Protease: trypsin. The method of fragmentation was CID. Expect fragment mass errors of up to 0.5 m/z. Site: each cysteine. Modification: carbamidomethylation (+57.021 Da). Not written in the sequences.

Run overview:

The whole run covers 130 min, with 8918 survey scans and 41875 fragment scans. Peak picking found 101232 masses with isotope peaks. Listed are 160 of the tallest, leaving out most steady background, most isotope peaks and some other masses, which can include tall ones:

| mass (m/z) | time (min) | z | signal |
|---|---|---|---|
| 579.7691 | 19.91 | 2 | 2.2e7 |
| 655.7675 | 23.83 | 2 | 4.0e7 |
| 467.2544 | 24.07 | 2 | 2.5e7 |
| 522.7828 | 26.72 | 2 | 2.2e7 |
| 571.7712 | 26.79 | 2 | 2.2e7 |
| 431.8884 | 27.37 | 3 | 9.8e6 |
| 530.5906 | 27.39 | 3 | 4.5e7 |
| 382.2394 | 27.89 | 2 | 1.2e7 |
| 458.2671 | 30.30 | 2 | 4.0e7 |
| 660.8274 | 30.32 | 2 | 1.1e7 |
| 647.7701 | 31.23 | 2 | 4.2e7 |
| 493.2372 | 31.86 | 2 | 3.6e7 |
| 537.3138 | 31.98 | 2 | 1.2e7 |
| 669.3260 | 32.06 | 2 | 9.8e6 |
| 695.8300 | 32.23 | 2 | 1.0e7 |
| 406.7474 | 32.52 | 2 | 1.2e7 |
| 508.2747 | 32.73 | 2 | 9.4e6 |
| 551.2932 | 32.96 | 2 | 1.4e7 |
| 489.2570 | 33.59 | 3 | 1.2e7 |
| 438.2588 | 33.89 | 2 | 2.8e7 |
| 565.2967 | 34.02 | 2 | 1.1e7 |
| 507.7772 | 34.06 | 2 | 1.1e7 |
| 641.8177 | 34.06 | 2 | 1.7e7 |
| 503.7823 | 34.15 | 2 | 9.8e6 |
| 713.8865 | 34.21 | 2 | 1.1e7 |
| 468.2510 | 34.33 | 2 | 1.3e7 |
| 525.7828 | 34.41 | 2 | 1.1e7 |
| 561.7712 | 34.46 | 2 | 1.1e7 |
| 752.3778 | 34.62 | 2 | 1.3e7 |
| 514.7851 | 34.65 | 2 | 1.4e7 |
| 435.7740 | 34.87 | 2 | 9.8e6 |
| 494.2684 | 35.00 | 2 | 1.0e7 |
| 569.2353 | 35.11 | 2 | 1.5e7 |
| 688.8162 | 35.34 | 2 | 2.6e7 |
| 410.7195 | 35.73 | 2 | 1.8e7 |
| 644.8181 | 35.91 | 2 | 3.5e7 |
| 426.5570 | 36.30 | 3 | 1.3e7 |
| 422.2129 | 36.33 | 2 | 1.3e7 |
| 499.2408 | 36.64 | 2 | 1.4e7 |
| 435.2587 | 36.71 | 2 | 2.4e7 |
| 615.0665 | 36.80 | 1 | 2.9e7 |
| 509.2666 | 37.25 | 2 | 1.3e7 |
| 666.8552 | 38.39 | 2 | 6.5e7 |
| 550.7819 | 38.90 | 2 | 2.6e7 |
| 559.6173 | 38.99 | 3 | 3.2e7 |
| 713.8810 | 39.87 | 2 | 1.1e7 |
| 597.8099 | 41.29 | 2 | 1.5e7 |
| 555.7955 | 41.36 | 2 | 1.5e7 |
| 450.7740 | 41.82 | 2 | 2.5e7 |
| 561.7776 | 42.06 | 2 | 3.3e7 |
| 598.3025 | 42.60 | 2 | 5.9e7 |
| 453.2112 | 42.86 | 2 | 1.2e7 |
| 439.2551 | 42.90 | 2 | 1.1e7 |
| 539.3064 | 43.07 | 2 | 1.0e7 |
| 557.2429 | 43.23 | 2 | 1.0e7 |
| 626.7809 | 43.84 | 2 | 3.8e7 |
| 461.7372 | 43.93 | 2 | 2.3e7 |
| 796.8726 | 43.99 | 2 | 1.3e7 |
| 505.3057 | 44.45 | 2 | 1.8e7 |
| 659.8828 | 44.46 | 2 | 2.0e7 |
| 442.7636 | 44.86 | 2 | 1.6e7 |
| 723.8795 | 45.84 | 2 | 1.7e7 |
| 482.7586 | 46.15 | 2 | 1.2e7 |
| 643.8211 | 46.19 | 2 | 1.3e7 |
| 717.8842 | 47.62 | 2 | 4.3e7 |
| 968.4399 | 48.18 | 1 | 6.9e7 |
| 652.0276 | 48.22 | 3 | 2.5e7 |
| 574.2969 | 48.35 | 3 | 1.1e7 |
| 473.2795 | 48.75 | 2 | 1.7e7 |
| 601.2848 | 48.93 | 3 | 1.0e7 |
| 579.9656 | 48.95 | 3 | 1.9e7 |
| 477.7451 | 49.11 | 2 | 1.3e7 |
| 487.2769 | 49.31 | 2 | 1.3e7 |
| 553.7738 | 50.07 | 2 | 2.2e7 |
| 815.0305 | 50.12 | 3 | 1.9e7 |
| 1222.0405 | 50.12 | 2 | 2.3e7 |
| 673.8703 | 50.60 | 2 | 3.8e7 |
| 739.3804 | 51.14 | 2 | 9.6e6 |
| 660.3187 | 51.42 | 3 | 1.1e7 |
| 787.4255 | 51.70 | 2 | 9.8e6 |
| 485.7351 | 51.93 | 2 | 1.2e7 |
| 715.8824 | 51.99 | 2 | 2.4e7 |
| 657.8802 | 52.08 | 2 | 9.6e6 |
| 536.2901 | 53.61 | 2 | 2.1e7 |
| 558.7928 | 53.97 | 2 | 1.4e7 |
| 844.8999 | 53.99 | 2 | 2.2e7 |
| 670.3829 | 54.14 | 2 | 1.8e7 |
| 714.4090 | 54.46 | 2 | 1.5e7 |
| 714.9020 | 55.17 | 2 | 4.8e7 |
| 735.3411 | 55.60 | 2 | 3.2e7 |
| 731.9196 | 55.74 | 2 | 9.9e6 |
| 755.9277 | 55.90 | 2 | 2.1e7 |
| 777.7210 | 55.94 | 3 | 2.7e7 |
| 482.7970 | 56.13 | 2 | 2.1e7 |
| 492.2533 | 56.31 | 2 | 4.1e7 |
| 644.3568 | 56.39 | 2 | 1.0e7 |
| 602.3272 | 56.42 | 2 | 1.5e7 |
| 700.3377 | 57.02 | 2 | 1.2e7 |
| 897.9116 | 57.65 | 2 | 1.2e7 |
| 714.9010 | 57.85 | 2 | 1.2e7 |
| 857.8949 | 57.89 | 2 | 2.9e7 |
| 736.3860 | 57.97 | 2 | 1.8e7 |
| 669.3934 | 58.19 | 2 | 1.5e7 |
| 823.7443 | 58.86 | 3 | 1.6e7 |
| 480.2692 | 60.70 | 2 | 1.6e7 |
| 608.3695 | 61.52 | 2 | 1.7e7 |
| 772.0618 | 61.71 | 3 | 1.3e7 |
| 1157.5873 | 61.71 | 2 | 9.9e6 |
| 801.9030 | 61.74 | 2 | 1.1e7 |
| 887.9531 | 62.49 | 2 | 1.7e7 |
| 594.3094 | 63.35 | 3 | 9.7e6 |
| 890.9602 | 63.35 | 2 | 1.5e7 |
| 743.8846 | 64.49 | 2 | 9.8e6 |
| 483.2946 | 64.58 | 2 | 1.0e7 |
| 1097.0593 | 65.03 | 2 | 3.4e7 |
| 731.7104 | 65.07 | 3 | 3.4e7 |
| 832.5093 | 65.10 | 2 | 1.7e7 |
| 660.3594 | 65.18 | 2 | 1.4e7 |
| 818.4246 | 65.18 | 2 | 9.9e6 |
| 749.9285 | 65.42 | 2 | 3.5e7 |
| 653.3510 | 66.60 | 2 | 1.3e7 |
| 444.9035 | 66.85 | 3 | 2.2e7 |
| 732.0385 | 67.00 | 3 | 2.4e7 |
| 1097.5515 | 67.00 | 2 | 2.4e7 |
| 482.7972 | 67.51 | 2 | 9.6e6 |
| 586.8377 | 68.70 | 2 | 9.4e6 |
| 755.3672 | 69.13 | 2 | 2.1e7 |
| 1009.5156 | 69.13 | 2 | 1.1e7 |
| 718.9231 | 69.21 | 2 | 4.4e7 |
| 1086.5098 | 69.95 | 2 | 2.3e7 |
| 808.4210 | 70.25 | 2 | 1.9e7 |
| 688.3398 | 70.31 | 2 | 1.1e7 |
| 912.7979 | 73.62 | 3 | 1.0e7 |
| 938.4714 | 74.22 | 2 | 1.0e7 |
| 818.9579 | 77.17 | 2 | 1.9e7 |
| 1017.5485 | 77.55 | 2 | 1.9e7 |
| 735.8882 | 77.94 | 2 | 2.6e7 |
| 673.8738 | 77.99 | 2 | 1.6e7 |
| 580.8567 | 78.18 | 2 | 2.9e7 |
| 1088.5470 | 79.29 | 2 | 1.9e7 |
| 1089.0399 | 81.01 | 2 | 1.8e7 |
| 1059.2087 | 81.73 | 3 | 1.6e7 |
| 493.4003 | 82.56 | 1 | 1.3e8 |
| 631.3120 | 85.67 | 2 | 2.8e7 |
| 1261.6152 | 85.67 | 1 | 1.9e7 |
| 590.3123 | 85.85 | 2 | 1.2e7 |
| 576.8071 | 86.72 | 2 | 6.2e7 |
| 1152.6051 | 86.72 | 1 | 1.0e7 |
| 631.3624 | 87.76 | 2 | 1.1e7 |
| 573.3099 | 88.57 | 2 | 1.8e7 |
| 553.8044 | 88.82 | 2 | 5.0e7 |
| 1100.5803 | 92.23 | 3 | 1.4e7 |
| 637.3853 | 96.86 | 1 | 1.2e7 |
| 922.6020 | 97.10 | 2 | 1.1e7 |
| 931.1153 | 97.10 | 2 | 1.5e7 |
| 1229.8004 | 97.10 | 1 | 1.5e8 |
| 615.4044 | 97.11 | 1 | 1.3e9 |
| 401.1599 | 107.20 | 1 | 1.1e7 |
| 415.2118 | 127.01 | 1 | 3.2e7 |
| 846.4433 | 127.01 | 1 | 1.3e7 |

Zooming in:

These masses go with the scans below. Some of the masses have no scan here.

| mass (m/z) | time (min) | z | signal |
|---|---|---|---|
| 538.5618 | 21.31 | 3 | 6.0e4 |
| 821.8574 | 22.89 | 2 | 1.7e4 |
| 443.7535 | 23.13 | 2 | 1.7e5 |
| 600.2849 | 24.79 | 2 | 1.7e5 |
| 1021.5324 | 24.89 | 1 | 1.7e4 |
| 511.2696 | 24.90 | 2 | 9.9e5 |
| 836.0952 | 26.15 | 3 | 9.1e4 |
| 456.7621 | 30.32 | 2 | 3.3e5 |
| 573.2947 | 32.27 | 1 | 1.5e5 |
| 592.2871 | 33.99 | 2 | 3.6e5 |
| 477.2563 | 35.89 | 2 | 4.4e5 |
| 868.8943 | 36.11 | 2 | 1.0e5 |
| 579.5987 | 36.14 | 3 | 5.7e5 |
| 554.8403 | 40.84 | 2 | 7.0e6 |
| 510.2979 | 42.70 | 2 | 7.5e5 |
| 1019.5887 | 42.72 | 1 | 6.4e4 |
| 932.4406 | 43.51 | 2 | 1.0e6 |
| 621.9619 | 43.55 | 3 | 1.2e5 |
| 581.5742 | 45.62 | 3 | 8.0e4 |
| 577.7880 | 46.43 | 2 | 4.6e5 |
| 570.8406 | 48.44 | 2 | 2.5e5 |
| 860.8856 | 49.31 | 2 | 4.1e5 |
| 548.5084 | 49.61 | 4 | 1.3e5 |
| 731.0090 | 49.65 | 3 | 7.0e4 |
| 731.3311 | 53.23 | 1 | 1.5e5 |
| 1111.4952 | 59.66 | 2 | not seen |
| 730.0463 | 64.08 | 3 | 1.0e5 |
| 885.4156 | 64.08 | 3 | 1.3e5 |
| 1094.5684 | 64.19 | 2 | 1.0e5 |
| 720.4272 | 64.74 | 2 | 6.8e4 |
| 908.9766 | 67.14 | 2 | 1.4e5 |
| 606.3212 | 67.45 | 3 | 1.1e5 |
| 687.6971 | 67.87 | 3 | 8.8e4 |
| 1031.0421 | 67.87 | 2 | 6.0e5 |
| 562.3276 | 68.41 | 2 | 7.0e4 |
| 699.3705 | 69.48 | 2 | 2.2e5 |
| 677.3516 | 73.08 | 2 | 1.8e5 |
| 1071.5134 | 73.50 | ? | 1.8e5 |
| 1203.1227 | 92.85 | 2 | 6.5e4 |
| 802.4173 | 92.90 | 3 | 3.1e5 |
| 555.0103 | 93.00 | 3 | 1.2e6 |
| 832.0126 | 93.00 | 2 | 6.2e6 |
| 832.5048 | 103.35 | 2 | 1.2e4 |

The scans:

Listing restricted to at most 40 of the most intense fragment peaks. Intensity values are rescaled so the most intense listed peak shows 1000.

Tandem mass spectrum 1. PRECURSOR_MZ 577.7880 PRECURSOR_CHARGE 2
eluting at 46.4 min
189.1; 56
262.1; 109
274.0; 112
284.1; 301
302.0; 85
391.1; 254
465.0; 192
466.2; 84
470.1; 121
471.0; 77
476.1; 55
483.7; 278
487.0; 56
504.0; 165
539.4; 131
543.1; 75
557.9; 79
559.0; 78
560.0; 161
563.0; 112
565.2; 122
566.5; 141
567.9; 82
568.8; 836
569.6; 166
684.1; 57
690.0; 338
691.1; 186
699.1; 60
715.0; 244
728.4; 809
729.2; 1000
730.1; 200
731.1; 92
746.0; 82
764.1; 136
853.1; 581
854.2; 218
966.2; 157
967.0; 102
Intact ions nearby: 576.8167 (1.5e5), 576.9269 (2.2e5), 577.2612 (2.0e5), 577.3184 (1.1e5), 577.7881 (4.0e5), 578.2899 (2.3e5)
Labelled peaks:
precursor-H2O 2+: 568.8
y7: 853.1
y6: 690.0
b3-H2O: 284.1
y8 2+: 483.7
y3: 391.1
y7 M+1: 854.2
b4: 465.0
y6 M+1: 691.1
y4: 504.0
y8: 966.2
b7: 764.1
a3: 274.0
y2: 262.1
y8 M+1: 967.0
b3: 302.0
b7-H2O: 746.0
y5-NH3: 557.9
b2: 189.1
y4-NH3: 487.0
Proposed sequence: STIYDALESR
Match probability: 99%

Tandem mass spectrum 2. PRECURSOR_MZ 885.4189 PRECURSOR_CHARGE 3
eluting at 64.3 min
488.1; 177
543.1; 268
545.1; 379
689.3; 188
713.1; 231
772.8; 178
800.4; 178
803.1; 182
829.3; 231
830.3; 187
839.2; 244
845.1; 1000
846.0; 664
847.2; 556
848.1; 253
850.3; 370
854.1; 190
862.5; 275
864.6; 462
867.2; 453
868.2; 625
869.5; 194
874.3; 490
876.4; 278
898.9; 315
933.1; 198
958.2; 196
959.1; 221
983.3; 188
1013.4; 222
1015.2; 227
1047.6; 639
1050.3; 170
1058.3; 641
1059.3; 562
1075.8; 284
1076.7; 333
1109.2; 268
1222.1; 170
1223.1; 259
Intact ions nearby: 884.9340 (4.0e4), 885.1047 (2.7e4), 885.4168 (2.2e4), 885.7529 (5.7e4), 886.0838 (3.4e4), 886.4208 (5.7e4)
Labelled peaks:
y19 2+: 1058.3
b20-H2O 2+: 1047.6
b8: 868.2
b8-H2O: 850.3
y10: 1109.2
y4: 543.1
y6: 713.1
y15 2+: 829.3
y18 2+: 1015.2
y17 2+: 958.2
Proposed sequence: LPDNVSLEEGAMCEPLSVAVHACR
Match probability: 60%
Alternative assignments: LPDNVSLEEGAMCEPLSVGIHACR (prob. 20%); LPDNVSLEEAAMCEPLSVGVHACR (prob. 5%)
More than one sequence is compatible with the scan.

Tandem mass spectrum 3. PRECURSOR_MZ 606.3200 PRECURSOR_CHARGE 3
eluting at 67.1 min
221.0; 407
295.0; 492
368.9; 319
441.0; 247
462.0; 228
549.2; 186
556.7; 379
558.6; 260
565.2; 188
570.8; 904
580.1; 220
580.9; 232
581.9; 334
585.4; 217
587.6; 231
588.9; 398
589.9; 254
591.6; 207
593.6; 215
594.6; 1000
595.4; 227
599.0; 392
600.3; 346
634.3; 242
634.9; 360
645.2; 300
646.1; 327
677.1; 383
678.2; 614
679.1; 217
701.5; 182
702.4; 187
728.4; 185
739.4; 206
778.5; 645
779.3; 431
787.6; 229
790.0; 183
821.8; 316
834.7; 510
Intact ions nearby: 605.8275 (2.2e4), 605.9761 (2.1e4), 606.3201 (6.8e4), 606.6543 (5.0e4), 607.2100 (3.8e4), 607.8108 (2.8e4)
Labelled peaks:
b11 2+: 570.8
b16 2+: 778.5
y7: 677.1
b13 2+: 634.9
precursor-H2O 3+: 600.3
b17 2+: 821.8
b9 2+: 441.0
y5: 549.2
Proposed sequence: VPVSPTLGEFLGASEASR
Match probability: 90%

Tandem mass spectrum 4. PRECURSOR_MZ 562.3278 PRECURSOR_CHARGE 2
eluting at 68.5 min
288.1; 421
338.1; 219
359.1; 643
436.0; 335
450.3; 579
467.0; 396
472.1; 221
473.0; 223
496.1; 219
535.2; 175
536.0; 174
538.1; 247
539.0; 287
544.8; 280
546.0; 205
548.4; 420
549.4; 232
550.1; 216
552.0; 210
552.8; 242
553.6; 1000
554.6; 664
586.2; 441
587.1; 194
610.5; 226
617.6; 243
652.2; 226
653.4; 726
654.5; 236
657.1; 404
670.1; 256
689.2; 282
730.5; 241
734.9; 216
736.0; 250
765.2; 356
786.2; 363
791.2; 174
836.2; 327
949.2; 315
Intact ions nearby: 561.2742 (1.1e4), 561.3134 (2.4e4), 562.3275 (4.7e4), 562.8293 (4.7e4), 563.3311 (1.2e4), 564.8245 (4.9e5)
Labelled peaks:
y3: 359.1
y8 2+: 450.3
y5: 586.2
y2: 288.1
y6: 657.1
b4: 467.0
y7: 786.2
b7: 765.2
b8: 836.2
b9: 949.2
b5: 538.1
b6: 652.2
y4: 472.1
b3: 338.1
y5 M+1: 587.1
Proposed sequence: (pyro)-QIIEANLALR
Match probability: 99%

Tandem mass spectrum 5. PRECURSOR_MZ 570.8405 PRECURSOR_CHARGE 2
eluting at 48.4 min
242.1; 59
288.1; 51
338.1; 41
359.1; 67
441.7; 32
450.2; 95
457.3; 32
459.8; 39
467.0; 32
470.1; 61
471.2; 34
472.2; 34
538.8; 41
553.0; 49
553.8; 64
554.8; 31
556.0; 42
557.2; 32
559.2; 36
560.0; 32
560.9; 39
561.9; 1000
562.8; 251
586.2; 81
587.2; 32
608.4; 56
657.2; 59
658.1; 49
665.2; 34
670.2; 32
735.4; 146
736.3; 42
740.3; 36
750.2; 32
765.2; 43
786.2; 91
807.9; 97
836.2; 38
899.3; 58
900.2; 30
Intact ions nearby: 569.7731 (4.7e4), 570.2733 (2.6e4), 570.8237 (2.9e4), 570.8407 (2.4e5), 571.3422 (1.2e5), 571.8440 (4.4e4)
Compared with scan 4, the neutral mass is about 17.03 Da heavier. Recurring here: that scan's y2, y3, y4, y5, y6, y7 and y8 2+.
Labelled peaks:
precursor-H2O 2+: 561.9
y8 2+: 450.2
y7: 786.2
y5: 586.2
y3: 359.1
b2: 242.1
y6: 657.2
y2: 288.1
b3-NH3: 338.1
y4: 472.2
y5 M+1: 587.2
Proposed sequence: QIIEANLALR
Match probability: 99%

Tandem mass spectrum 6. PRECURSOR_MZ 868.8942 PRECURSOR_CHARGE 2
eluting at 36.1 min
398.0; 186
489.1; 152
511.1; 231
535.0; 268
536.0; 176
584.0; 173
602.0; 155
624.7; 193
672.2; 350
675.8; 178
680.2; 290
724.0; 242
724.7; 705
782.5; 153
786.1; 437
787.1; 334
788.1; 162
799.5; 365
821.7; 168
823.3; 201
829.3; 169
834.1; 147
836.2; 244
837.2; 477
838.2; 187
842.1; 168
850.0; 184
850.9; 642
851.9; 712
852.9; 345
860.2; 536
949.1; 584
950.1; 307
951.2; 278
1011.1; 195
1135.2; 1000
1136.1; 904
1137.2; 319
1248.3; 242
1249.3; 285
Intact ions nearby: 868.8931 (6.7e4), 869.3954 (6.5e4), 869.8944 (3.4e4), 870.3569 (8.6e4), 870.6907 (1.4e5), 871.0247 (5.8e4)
Labelled peaks:
y8: 1135.2
y8 M+1: 1136.1
y7: 949.1
y6: 786.1
y5: 672.2
y7 M+1: 950.1
y4: 535.0
y9: 1248.3
y11 2+: 724.0
y9 2+: 624.7
b6-H2O: 584.0
b7: 788.1
b6: 602.0
b5: 489.1
Proposed sequence: SSDAQIWYNHCTVR
Match probability: 99%

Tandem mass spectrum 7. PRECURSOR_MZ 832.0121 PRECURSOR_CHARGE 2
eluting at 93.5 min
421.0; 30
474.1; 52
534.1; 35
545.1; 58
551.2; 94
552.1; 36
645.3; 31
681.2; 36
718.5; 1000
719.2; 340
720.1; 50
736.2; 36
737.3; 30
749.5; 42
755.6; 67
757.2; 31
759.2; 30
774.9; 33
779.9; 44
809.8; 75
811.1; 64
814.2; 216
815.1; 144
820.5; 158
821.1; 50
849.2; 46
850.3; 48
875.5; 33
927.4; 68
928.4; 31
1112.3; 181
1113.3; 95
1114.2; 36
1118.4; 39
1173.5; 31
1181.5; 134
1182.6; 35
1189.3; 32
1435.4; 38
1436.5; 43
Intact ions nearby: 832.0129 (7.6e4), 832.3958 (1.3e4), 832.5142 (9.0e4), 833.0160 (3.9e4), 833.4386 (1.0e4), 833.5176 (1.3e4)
Labelled peaks:
y14 2+: 718.5
b7-NH3: 719.2
y8: 814.2
y11: 1112.3
y8 M+1: 815.1
y11 M+1: 1113.3
b5: 551.2
y9: 927.4
y5: 545.1
y4: 474.1
b7-NH3 M+1: 720.1
b8: 849.2
b11: 1118.4
b5 M+1: 552.1
b7: 736.2
b5-NH3: 534.1
y15 2+: 774.9
b12: 1189.3
y7: 757.2
y9 M+1: 928.4
b4-NH3: 421.0
Proposed sequence: NLPLLGQIGLVADLVK
Match probability: 99%

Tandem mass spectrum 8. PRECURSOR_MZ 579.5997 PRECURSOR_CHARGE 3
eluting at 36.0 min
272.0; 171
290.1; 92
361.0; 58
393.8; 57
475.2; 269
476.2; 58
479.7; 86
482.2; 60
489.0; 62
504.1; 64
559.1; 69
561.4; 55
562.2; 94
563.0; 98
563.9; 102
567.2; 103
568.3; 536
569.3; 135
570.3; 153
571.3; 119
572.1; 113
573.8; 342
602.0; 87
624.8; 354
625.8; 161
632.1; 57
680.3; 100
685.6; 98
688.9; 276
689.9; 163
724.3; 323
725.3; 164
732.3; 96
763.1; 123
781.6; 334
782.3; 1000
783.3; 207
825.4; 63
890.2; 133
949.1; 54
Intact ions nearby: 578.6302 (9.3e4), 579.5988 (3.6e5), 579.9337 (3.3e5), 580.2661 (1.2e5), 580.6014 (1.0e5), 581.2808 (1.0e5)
The same neutral mass as scan 6, at another charge and at about the same time. The peaks in common include that scan's b5, y9 2+ and y11 2+.
Labelled peaks:
y8 2+: 568.3
y9 2+: 624.8
precursor-H2O 3+: 573.8
b13 2+ or y12 2+: 781.6
y11 2+: 724.3
y10 2+: 688.9
y7 2+: 475.2
b3-H2O: 272.0
b12 2+: 732.3
b3: 290.1
b10 2+ or b6: 602.0
y13 2+: 825.4
b5: 489.0
b4: 361.0
y6 2+: 393.8
Proposed sequence: SSDAQIWYNHCTVR
Match probability: 99%

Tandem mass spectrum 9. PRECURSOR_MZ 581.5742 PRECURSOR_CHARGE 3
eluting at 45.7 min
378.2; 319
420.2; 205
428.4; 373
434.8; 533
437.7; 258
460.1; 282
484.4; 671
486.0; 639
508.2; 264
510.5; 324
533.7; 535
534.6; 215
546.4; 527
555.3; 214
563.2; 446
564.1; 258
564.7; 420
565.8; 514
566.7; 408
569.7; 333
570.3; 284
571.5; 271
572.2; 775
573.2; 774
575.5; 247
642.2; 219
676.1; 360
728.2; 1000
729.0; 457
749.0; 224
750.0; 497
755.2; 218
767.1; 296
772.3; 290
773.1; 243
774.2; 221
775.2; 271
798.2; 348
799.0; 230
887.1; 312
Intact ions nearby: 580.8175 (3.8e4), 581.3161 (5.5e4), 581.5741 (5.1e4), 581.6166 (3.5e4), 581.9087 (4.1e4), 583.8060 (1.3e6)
Labelled peaks: no ion series assigned
Proposed sequence: no peptide assigned

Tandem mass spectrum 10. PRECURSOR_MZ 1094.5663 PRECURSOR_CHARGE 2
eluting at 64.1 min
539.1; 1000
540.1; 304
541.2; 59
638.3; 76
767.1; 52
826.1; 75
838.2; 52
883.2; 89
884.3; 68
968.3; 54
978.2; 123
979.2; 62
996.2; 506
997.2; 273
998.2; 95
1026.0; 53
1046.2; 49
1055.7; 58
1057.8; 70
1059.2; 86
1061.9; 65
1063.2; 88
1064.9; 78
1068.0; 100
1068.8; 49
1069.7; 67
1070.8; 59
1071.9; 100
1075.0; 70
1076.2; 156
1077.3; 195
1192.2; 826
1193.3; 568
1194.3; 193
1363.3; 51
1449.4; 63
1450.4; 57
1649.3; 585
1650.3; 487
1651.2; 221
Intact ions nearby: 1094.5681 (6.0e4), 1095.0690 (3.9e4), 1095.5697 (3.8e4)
Labelled peaks:
y5: 539.1
y11: 1192.2
b15: 1649.3
y11 M+1: 1193.3
b9: 996.2
b15 M+1: 1650.3
y5 M+1: 540.1
b9 M+1: 997.2
y10-H2O: 1077.3
b9-H2O: 978.2
b8: 883.2
y19 2+: 1059.2
y6: 638.3
b7: 826.1
y14: 1449.4
b9-H2O M+1: 979.2
y14 M+1: 1450.4
a9: 968.3
y7: 767.1
y8: 838.2
Proposed sequence: AVEYLYSGIPEQAEVPPVAR
Match probability: 90%

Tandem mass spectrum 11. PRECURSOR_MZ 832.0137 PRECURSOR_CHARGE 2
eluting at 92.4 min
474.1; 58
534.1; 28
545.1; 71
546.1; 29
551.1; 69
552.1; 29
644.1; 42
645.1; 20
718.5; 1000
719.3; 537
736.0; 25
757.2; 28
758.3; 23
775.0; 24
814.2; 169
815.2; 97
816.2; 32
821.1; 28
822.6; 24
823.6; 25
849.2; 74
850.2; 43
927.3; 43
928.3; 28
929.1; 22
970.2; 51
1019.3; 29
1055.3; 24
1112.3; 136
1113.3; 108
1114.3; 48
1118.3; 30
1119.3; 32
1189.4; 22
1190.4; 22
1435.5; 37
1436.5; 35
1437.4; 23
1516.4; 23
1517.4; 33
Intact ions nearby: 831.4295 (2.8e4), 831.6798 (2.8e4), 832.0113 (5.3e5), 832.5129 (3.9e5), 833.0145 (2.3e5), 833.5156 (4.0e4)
The same precursor as scan 7. The peaks in common include scan 7's y4, y5, y7, y8, y9, y11, y14 2+ and y15 2+.
Labelled peaks:
y14 2+: 718.5
y8: 814.2
y11: 1112.3
y11 M+1: 1113.3
y8 M+1: 815.2
b8: 849.2
y5: 545.1
b5: 551.1
y4: 474.1
b8 M+1: 850.2
y9: 927.3
y6: 644.1
y14: 1435.5
y14 M+1: 1436.5
b11: 1118.3
b5 M+1: 552.1
y5 M+1: 546.1
b10: 1019.3
y7: 757.2
y9 M+1: 928.3
b5-NH3: 534.1
b7: 736.0
y10: 1055.3
y15 2+: 775.0
b12: 1189.4
y6 M+1: 645.1
Proposed sequence: NLPLLGQIGLVADLVK
Match probability: 99%

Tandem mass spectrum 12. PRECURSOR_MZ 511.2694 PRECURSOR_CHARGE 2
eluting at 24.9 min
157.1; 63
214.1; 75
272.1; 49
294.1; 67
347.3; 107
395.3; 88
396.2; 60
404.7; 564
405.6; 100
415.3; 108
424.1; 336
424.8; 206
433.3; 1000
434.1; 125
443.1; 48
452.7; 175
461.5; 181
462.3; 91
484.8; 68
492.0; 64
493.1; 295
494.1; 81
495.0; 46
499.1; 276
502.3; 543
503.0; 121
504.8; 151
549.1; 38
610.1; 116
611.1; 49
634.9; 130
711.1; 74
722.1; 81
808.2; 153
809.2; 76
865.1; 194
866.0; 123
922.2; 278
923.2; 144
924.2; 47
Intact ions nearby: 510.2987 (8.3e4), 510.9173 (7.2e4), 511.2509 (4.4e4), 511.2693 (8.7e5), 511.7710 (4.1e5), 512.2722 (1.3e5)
Labelled peaks:
y8 2+: 433.3
y7 2+: 404.7
precursor-H2O 2+: 502.3
y8-H2O 2+: 424.1
y9: 922.2
y8: 865.1
y9 2+: 461.5
y9-H2O 2+: 452.7
y7: 808.2
y9 M+1: 923.2
y8 M+1: 866.0
y5: 610.1
y3: 395.3
y7 M+1: 809.2
b3: 214.1
y2: 294.1
y4-NH3: 492.0
b2: 157.1
y5 M+1: 611.1
Proposed sequence: VGGPTTNTFK
Match probability: 99%

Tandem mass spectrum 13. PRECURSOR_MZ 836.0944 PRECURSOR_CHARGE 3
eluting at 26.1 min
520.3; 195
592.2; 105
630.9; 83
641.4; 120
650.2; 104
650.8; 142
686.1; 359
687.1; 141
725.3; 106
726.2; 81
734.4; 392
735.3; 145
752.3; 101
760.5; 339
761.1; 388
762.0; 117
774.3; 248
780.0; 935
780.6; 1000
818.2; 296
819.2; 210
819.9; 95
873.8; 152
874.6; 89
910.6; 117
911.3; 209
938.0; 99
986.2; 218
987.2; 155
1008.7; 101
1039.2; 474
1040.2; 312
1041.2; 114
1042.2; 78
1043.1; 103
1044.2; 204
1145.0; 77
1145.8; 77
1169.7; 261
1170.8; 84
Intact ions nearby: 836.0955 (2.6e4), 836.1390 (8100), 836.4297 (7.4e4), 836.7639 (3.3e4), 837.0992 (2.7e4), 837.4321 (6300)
Labelled peaks:
y22 3+: 780.0
y10: 1039.2
b14 2+: 734.4
y14 2+: 761.1
y7: 686.1
y10 M+1: 1040.2
y22 2+: 1169.7
b10: 986.2
b17 2+: 911.3
y10 2+: 520.3
b10 M+1: 987.2
y16 2+: 873.8
y7 M+1: 687.1
b14-H2O 2+: 725.3
y19 2+: 1008.7
b22 2+: 1145.0
Proposed sequence: PAPPKPATPEPQQQPQQPQGGEAK
Match probability: 90%

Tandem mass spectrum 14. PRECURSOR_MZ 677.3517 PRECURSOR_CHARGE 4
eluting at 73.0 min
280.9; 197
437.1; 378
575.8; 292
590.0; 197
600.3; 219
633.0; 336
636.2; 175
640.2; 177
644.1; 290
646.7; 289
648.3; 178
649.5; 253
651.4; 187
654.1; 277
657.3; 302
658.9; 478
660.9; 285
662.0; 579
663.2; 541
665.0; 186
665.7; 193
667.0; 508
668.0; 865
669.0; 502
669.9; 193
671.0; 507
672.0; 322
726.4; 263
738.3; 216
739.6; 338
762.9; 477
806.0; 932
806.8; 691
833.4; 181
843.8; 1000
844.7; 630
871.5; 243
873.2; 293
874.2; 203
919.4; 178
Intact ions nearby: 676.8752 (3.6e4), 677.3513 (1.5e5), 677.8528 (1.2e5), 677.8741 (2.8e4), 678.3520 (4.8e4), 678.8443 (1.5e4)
Labelled peaks: no ion series assigned
Proposed sequence: no peptide assigned

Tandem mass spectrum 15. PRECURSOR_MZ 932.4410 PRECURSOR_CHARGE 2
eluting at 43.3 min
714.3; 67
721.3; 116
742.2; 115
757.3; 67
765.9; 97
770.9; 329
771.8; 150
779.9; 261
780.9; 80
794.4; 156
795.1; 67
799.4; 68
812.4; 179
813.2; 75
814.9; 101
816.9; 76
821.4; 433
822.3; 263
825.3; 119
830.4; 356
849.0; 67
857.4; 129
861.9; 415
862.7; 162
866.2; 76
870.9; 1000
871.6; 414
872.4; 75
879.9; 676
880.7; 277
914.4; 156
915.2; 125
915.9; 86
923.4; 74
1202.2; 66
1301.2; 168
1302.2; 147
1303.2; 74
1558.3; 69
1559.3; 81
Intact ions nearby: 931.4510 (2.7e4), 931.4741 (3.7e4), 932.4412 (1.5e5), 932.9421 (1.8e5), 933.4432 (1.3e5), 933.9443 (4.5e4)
Labelled peaks:
b17 2+: 879.9
b16 2+: 830.4
b15 2+: 779.9
y16 2+: 794.4
precursor-H2O 2+: 923.4
y15 2+: 714.3
Proposed sequence: IYCSPHQGAGMVGTVTVS
Match probability: 90%

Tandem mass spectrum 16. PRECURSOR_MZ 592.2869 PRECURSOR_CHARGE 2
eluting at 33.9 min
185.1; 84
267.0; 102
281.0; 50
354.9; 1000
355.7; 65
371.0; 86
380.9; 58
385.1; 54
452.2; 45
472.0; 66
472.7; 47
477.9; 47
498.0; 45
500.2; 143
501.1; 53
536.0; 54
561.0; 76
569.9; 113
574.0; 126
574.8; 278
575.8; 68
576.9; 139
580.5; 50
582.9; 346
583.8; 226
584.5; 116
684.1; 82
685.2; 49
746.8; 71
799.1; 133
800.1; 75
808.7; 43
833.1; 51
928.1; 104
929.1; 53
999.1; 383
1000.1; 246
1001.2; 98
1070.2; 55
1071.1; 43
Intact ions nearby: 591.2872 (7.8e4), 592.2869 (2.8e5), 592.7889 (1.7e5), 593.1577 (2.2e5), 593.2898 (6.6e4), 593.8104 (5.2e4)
Labelled peaks:
y9: 999.1
y9 M+1: 1000.1
y9 2+ or b5: 500.2
y7: 799.1
y8: 928.1
b2: 185.1
y6: 684.1
y7 M+1: 800.1
a5: 472.0
y3: 380.9
y10: 1070.2
b4: 385.1
y8 M+1: 929.1
y4: 452.2
y10 M+1: 1071.1
Proposed sequence: IAAEDTMAAYK
Match probability: 99%

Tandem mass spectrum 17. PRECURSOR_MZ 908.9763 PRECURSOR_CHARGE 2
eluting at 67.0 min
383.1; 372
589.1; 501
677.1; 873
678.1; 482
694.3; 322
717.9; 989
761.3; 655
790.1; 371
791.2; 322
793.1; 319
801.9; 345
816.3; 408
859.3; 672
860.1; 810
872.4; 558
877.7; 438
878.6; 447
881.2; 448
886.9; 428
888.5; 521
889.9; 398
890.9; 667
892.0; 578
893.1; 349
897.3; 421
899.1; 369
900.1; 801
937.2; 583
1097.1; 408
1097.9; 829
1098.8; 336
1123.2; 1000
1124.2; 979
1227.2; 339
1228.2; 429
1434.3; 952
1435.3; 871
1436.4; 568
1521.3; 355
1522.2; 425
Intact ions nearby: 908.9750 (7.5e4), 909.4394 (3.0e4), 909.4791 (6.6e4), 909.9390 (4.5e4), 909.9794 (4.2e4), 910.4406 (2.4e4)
Labelled peaks:
y11: 1123.2
y14 2+: 717.9
y14: 1434.3
y7: 677.1
y14 M+1: 1435.3
precursor-H2O 2+: 900.1
y17 2+: 859.3
y15 2+: 761.3
y9: 937.2
y7 M+1: 678.1
b4: 383.1
y8: 790.1
y15: 1521.3
b7: 694.3
Proposed sequence: VPVSPTLGEFLGASEASR
Match probability: 90%

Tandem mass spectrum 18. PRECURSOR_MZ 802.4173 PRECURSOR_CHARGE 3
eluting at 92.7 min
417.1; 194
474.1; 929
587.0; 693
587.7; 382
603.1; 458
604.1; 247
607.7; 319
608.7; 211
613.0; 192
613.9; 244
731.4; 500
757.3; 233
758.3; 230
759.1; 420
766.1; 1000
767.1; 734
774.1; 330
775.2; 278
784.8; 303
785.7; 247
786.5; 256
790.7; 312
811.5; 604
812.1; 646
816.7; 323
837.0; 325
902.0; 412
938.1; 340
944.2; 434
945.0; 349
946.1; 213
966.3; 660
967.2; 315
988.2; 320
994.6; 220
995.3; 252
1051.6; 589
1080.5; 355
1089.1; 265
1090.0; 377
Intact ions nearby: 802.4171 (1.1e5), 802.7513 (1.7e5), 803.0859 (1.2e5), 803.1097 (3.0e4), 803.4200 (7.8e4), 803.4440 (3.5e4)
Labelled peaks:
y6: 766.1
y4: 474.1
b19 2+: 966.3
b21 2+: 1051.6
y13 2+: 731.4
y5: 603.1
b10: 944.2
b18 2+: 902.0
y21 2+: 1090.0
y8: 938.1
b8: 774.1
y7: 837.0
y15 2+: 816.7
b16 2+: 784.8
b20 2+: 995.3
b6-H2O: 613.9
y3: 417.1
b13 2+: 613.0
Proposed sequence: NIGFAEAAGLPLAIETAYEGLER
Match probability: 90%

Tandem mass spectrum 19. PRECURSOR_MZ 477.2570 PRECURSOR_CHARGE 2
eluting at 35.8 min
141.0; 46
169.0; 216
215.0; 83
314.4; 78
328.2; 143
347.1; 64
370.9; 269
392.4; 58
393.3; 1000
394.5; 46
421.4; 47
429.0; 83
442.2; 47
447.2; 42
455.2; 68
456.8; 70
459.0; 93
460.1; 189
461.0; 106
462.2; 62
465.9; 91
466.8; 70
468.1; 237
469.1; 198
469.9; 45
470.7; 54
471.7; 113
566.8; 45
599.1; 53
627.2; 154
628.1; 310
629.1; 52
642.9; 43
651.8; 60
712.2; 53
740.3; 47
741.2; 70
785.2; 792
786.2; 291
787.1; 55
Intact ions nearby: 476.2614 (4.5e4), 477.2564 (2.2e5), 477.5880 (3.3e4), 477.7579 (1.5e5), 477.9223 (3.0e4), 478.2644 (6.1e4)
Labelled peaks:
y7 2+: 393.3
y7: 785.2
y7 M+1: 786.2
precursor-H2O 2+: 468.1
b2: 169.0
y4: 460.1
y8 2+: 429.0
y3: 347.1
y4-H2O: 442.2
a2: 141.0
Proposed sequence: PAPDILGDR
Match probability: 95%

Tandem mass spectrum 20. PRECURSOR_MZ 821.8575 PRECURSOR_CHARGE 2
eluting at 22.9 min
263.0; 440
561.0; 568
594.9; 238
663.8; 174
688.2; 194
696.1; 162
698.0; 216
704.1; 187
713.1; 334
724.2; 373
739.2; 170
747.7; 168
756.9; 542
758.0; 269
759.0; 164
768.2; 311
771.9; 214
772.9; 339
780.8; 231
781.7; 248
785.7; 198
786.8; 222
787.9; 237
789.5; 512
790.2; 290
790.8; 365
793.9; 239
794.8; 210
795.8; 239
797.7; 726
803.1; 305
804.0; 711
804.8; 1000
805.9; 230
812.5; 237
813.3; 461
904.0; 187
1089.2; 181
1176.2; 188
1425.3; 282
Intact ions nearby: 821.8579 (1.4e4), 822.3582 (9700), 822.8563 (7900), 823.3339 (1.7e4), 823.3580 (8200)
Labelled peaks:
precursor-H2O 2+: 813.3
y7: 803.1
y13 2+: 698.0
y6: 688.2
b7: 739.2
Proposed sequence: M(ox)TAM(ox)SNATDNANELK
Match probability: 90%

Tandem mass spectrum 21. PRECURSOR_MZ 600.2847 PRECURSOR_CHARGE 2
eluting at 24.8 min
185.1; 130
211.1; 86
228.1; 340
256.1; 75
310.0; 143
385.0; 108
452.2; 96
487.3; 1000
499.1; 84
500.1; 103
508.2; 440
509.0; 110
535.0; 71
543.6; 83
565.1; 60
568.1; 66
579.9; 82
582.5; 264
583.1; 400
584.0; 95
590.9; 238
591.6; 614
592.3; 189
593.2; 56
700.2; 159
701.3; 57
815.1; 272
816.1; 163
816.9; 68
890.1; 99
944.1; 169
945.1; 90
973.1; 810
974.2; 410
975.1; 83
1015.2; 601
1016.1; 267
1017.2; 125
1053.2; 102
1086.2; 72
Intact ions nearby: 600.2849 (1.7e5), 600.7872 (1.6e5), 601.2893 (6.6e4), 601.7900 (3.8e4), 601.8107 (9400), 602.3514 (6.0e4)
Against scan 16, this peptide measures about 16.00 Da heavier. Recurring here: scan 16's b2, b4 and y4. Moved by the same mass: that scan's y6 to 700.2, y7 to 815.1, y8 to 944.1, y9 to 1015.2, y10 to 1086.2.
Labelled peaks:
y9: 1015.2
y9 2+: 508.2
b6-H2O: 583.1
a3: 228.1
y7: 815.1
y9 M+1: 1016.1
precursor-H2O 2+: 590.9
y8: 944.1
y7 M+1: 816.1
y6: 700.2
y2: 310.0
b2: 185.1
b4: 385.0
b5: 500.1
b10: 1053.2
b9: 890.1
y4: 452.2
b6-H2O M+1: 584.0
y8 M+1: 945.1
y9-H2O 2+: 499.1
y10 2+: 543.6
b3: 256.1
y10: 1086.2
y6 M+1: 701.3
Proposed sequence: IAAEDTM(ox)AAYK
Match probability: 99%

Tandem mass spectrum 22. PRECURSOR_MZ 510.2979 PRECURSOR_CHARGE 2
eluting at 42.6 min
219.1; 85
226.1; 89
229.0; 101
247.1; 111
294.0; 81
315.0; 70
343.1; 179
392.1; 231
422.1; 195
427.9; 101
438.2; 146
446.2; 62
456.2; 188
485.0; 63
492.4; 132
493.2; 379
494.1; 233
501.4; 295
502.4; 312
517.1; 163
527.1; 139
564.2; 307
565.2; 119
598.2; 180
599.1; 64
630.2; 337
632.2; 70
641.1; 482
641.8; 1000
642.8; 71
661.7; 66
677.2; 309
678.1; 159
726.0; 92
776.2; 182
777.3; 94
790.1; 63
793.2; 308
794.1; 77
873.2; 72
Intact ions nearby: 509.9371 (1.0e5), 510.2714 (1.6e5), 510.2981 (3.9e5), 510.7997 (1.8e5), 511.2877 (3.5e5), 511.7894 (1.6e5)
Labelled peaks:
y5: 493.2
y7: 677.2
y6: 564.2
precursor-H2O 2+: 501.4
y4: 422.1
b5: 456.2
y8: 776.2
b7: 598.2
b4: 343.1
y7 M+1: 678.1
y9 2+ or b5-H2O: 438.2
b6: 527.1
y6 M+1: 565.2
y5 2+: 247.1
y8 M+1: 777.3
b3-H2O: 226.1
y2: 294.0
b10: 873.2
a4: 315.0
b7 M+1: 599.1
Proposed sequence: GSVVIAAGAFK
Match probability: 99%

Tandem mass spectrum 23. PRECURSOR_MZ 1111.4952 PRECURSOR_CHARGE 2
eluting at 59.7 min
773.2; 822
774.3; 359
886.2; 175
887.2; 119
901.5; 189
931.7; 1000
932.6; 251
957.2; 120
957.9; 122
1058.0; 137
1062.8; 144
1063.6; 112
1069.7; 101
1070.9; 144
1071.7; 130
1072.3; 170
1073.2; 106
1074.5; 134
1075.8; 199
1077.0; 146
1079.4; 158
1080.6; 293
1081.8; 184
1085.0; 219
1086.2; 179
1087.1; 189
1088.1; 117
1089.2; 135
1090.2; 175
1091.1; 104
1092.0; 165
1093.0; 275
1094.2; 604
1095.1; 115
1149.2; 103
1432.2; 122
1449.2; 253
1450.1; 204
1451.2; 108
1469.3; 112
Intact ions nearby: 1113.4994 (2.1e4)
Labelled peaks:
y16 2+: 931.7
y7: 773.2
y7 M+1: 774.3
b12: 1449.2
b12 M+1: 1450.1
y8: 886.2
b12-NH3: 1432.2
y9: 957.2
y8 M+1: 887.2
Proposed sequence: LDMCDEEENEALPTVSLEK
Match probability: 90%

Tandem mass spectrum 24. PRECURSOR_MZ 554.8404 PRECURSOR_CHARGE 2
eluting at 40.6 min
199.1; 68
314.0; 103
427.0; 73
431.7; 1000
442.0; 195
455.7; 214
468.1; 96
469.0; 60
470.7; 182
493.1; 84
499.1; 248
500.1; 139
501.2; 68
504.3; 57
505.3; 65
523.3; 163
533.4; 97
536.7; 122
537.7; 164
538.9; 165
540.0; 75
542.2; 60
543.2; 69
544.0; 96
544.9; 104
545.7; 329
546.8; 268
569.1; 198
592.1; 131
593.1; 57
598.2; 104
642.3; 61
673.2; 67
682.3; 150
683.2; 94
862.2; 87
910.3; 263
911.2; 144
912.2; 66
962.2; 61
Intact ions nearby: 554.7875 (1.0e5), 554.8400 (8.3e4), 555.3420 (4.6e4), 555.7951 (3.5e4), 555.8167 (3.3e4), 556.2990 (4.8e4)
Labelled peaks:
precursor-H2O 2+: 545.7
y8: 910.3
y8 2+: 455.7
y5: 569.1
y6: 682.3
y8 M+1: 911.2
b3: 314.0
y4: 468.1
b4: 427.0
b2: 199.1
y9 2+: 505.3
b9: 962.2
Proposed sequence: VVDLITHIAK
Match probability: 99%

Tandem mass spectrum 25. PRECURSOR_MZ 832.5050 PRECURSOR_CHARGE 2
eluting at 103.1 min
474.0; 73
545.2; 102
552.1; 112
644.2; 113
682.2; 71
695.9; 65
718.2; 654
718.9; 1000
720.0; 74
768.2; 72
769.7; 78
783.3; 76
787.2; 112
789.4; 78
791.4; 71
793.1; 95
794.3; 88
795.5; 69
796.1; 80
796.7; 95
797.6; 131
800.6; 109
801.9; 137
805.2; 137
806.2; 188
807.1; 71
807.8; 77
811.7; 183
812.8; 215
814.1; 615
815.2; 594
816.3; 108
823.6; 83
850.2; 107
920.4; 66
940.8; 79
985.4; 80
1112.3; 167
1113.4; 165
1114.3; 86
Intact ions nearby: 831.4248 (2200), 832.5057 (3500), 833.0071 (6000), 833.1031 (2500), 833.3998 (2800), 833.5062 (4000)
Labelled peaks: no ion series assigned
Proposed sequence: unidentified

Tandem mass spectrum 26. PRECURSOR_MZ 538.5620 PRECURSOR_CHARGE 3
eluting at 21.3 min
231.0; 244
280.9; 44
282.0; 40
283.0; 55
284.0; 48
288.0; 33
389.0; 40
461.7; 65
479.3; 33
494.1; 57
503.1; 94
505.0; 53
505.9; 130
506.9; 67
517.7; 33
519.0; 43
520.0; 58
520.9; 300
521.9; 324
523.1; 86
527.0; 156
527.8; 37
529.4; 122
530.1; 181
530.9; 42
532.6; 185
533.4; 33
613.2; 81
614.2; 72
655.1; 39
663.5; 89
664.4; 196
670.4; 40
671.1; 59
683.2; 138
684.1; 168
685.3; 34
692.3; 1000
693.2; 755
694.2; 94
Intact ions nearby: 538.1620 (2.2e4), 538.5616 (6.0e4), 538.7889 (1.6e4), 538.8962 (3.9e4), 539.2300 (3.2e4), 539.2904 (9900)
Labelled peaks:
b12 2+: 692.3
y2: 231.0
precursor-H2O 3+: 532.6
a4: 530.1
b12-H2O 2+: 683.2
y5: 503.1
b10 2+: 613.2
Proposed sequence: LCHM(ox)TLSHDNTGPD
Match probability: 65%

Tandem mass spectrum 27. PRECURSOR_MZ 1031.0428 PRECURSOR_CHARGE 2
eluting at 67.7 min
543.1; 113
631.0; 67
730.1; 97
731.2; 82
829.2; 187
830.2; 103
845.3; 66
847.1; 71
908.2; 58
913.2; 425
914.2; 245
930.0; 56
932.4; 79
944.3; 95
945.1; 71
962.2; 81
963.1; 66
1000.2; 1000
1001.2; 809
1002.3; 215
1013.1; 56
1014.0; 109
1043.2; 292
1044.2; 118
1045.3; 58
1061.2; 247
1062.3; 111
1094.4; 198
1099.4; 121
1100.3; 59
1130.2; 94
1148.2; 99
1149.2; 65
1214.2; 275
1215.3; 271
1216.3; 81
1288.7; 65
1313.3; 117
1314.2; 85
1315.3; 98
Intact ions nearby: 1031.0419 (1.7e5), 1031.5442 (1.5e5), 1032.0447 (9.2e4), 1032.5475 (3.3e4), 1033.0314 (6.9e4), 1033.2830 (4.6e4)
Labelled peaks:
y9: 1000.2
y9 M+1: 1001.2
y8: 913.2
b10-H2O: 1043.2
y11: 1214.2
b10: 1061.2
y8 M+1: 914.2
b8-H2O: 829.2
y10: 1099.4
b10-H2O M+1: 1044.2
y12: 1313.3
b10 M+1: 1062.3
b8-H2O M+1: 830.2
b11: 1148.2
b7-H2O: 730.1
b9-H2O: 944.3
b11-H2O: 1130.2
y12 M+1: 1314.2
b9: 962.2
b8: 847.1
b9-H2O M+1: 945.1
b11 M+1: 1149.2
y10 M+1: 1100.3
Proposed sequence: VVTIDGYVDVSPNEEALLK
Match probability: 90%

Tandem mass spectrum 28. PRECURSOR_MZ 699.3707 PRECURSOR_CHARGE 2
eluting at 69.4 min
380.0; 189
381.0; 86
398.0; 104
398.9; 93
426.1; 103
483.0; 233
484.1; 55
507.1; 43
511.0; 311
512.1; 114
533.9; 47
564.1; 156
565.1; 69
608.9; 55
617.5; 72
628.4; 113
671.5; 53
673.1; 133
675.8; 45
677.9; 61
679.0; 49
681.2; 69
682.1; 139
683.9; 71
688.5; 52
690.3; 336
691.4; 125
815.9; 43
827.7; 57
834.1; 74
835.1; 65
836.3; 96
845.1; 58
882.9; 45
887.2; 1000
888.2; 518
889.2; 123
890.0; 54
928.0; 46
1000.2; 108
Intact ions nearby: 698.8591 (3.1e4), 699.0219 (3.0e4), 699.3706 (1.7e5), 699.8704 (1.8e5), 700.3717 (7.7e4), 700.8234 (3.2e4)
Labelled peaks:
y9: 887.2
y9 M+1: 888.2
precursor-H2O 2+: 690.3
b4: 511.0
a4: 483.0
b3-H2O: 380.0
y6: 564.1
b4 M+1: 512.1
y10: 1000.2
b3: 398.0
b7: 834.1
y6 M+1: 565.1
y5: 507.1
Proposed sequence: YSFLPLIGDGSTK
Match probability: 90%

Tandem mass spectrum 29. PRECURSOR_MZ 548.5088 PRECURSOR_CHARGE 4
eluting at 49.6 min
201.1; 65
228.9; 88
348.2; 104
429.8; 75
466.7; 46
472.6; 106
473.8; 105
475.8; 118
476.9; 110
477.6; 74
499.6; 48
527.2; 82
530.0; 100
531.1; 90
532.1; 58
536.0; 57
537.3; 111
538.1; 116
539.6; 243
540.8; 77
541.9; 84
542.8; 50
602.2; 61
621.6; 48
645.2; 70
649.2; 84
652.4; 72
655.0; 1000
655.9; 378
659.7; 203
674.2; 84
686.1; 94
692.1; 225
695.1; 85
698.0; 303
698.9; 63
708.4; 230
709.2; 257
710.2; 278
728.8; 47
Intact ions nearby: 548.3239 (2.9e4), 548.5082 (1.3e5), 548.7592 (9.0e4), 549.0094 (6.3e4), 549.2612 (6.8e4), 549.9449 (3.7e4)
Labelled peaks:
y17 3+: 655.0
y18 3+: 698.0
b7: 710.2
b13 2+: 708.4
b7-H2O or y18-H2O 3+: 692.1
b10 2+: 537.3
b13 3+: 472.6
y4: 530.0
b2: 228.9
y5: 645.2
a2: 201.1
Proposed sequence: VETGHADLIHDVQMDYYGK
Match probability: 99%

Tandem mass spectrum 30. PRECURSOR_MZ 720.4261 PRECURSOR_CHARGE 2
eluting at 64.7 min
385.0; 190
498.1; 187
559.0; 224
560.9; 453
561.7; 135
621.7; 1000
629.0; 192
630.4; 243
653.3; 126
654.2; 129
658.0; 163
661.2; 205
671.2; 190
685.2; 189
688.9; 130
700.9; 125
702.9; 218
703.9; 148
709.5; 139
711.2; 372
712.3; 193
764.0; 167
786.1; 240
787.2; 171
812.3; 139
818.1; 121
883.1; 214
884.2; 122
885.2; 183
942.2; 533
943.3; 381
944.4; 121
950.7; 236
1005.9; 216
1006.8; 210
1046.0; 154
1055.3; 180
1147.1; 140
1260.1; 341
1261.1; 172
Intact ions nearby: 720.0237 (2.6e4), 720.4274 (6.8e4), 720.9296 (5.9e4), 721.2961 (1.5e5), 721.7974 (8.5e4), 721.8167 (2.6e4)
Labelled peaks:
y10: 942.2
y10 M+1: 943.3
precursor-H2O 2+: 711.2
y8: 786.1
y7: 671.2
b4: 385.0
b5: 498.1
y9: 885.2
y11: 1055.3
b7: 654.2
Proposed sequence: ISALIGVDPVAGLSK
Match probability: 90%

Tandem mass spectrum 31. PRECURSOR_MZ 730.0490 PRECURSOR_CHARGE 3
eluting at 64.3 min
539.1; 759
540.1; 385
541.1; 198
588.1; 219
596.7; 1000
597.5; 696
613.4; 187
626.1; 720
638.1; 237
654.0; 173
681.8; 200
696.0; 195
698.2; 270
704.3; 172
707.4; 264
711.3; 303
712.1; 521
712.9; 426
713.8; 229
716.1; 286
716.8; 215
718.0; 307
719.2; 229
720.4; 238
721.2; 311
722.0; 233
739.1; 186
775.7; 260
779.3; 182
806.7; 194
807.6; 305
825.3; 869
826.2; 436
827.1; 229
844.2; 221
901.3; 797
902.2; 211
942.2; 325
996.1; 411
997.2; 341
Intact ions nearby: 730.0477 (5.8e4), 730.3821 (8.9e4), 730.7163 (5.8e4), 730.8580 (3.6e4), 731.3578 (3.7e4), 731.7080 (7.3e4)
The same neutral mass as scan 10, at another charge and at about the same time. Shared peaks include scan 10's b9, y5 and y6.
Labelled peaks:
y11 2+: 596.7
b15 2+: 825.3
y5: 539.1
b9: 996.1
b13 2+: 711.3
b14 2+: 775.7
y6: 638.1
y13 2+: 681.8
y15 2+: 806.7
b6: 739.1
Proposed sequence: AVEYLYSGIPEQAEVPPVAR
Match probability: 90%

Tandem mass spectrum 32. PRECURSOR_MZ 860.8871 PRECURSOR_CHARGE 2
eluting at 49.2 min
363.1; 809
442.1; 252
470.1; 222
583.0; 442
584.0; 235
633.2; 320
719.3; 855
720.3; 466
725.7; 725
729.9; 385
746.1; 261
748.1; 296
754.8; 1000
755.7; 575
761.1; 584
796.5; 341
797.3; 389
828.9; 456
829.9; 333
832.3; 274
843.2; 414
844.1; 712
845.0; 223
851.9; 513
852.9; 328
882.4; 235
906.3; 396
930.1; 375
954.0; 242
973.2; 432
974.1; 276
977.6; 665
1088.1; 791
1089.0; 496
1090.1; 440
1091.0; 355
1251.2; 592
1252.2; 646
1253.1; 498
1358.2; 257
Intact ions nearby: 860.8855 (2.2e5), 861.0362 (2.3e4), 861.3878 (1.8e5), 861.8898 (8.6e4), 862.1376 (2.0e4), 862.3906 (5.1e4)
Labelled peaks:
y12 2+: 754.8
y11 2+: 719.3
y3: 363.1
y9: 1088.1
y10: 1251.2
precursor-H2O 2+: 851.9
y9 M+1: 1089.0
y5: 583.0
y8: 973.2
y6: 729.9
b5: 633.2
b6: 748.1
y8 M+1: 974.1
y12-H2O 2+ or y12-NH3 2+: 746.1
b11: 1358.2
a4: 442.1
b4: 470.1
Proposed sequence: LVAWYDNEM(ox)GYSTR
Match probability: 99%

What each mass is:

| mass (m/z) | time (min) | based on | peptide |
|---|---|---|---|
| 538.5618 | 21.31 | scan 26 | LCHM(ox)TLSHDNTGPD (uncertain) |
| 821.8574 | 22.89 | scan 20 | M(ox)TAM(ox)SNATDNANELK |
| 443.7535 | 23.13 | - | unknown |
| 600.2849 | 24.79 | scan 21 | IAAEDTM(ox)AAYK |
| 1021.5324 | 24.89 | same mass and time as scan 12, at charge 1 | VGGPTTNTFK |
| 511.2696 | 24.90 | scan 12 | VGGPTTNTFK |
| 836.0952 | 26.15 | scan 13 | PAPPKPATPEPQQQPQQPQGGEAK |
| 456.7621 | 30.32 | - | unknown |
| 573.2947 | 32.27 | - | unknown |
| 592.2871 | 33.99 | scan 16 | IAAEDTMAAYK |
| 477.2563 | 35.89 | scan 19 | PAPDILGDR |
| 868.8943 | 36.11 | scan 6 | SSDAQIWYNHCTVR |
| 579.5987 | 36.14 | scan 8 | SSDAQIWYNHCTVR |
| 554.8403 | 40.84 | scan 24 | VVDLITHIAK |
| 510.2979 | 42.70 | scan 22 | GSVVIAAGAFK |
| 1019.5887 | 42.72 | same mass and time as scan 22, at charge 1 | GSVVIAAGAFK |
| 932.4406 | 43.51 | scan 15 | IYCSPHQGAGMVGTVTVS |
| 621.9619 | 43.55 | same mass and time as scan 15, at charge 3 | IYCSPHQGAGMVGTVTVS |
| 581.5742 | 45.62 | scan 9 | unknown |
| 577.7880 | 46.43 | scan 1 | STIYDALESR |
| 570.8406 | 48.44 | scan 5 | QIIEANLALR |
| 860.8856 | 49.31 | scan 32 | LVAWYDNEM(ox)GYSTR |
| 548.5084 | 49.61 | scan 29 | VETGHADLIHDVQMDYYGK |
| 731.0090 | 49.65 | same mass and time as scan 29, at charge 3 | VETGHADLIHDVQMDYYGK |
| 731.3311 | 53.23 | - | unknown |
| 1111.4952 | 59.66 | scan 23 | LDMCDEEENEALPTVSLEK |
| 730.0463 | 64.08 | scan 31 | AVEYLYSGIPEQAEVPPVAR |
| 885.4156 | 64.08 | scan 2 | LPDNVSLEEGAMCEPLSVAVHACR (uncertain) |
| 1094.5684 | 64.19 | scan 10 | AVEYLYSGIPEQAEVPPVAR |
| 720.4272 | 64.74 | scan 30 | ISALIGVDPVAGLSK |
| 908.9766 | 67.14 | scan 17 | VPVSPTLGEFLGASEASR |
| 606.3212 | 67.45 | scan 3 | VPVSPTLGEFLGASEASR |
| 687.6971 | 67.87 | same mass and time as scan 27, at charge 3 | VVTIDGYVDVSPNEEALLK |
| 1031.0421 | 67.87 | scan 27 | VVTIDGYVDVSPNEEALLK |
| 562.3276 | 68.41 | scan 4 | (pyro)-QIIEANLALR |
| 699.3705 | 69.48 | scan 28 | YSFLPLIGDGSTK |
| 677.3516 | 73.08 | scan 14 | unknown |
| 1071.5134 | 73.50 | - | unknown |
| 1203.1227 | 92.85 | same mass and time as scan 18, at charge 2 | NIGFAEAAGLPLAIETAYEGLER |
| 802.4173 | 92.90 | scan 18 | NIGFAEAAGLPLAIETAYEGLER |
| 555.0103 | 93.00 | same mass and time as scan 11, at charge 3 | NLPLLGQIGLVADLVK |
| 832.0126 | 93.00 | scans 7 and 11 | NLPLLGQIGLVADLVK |
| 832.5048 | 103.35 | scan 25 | unknown |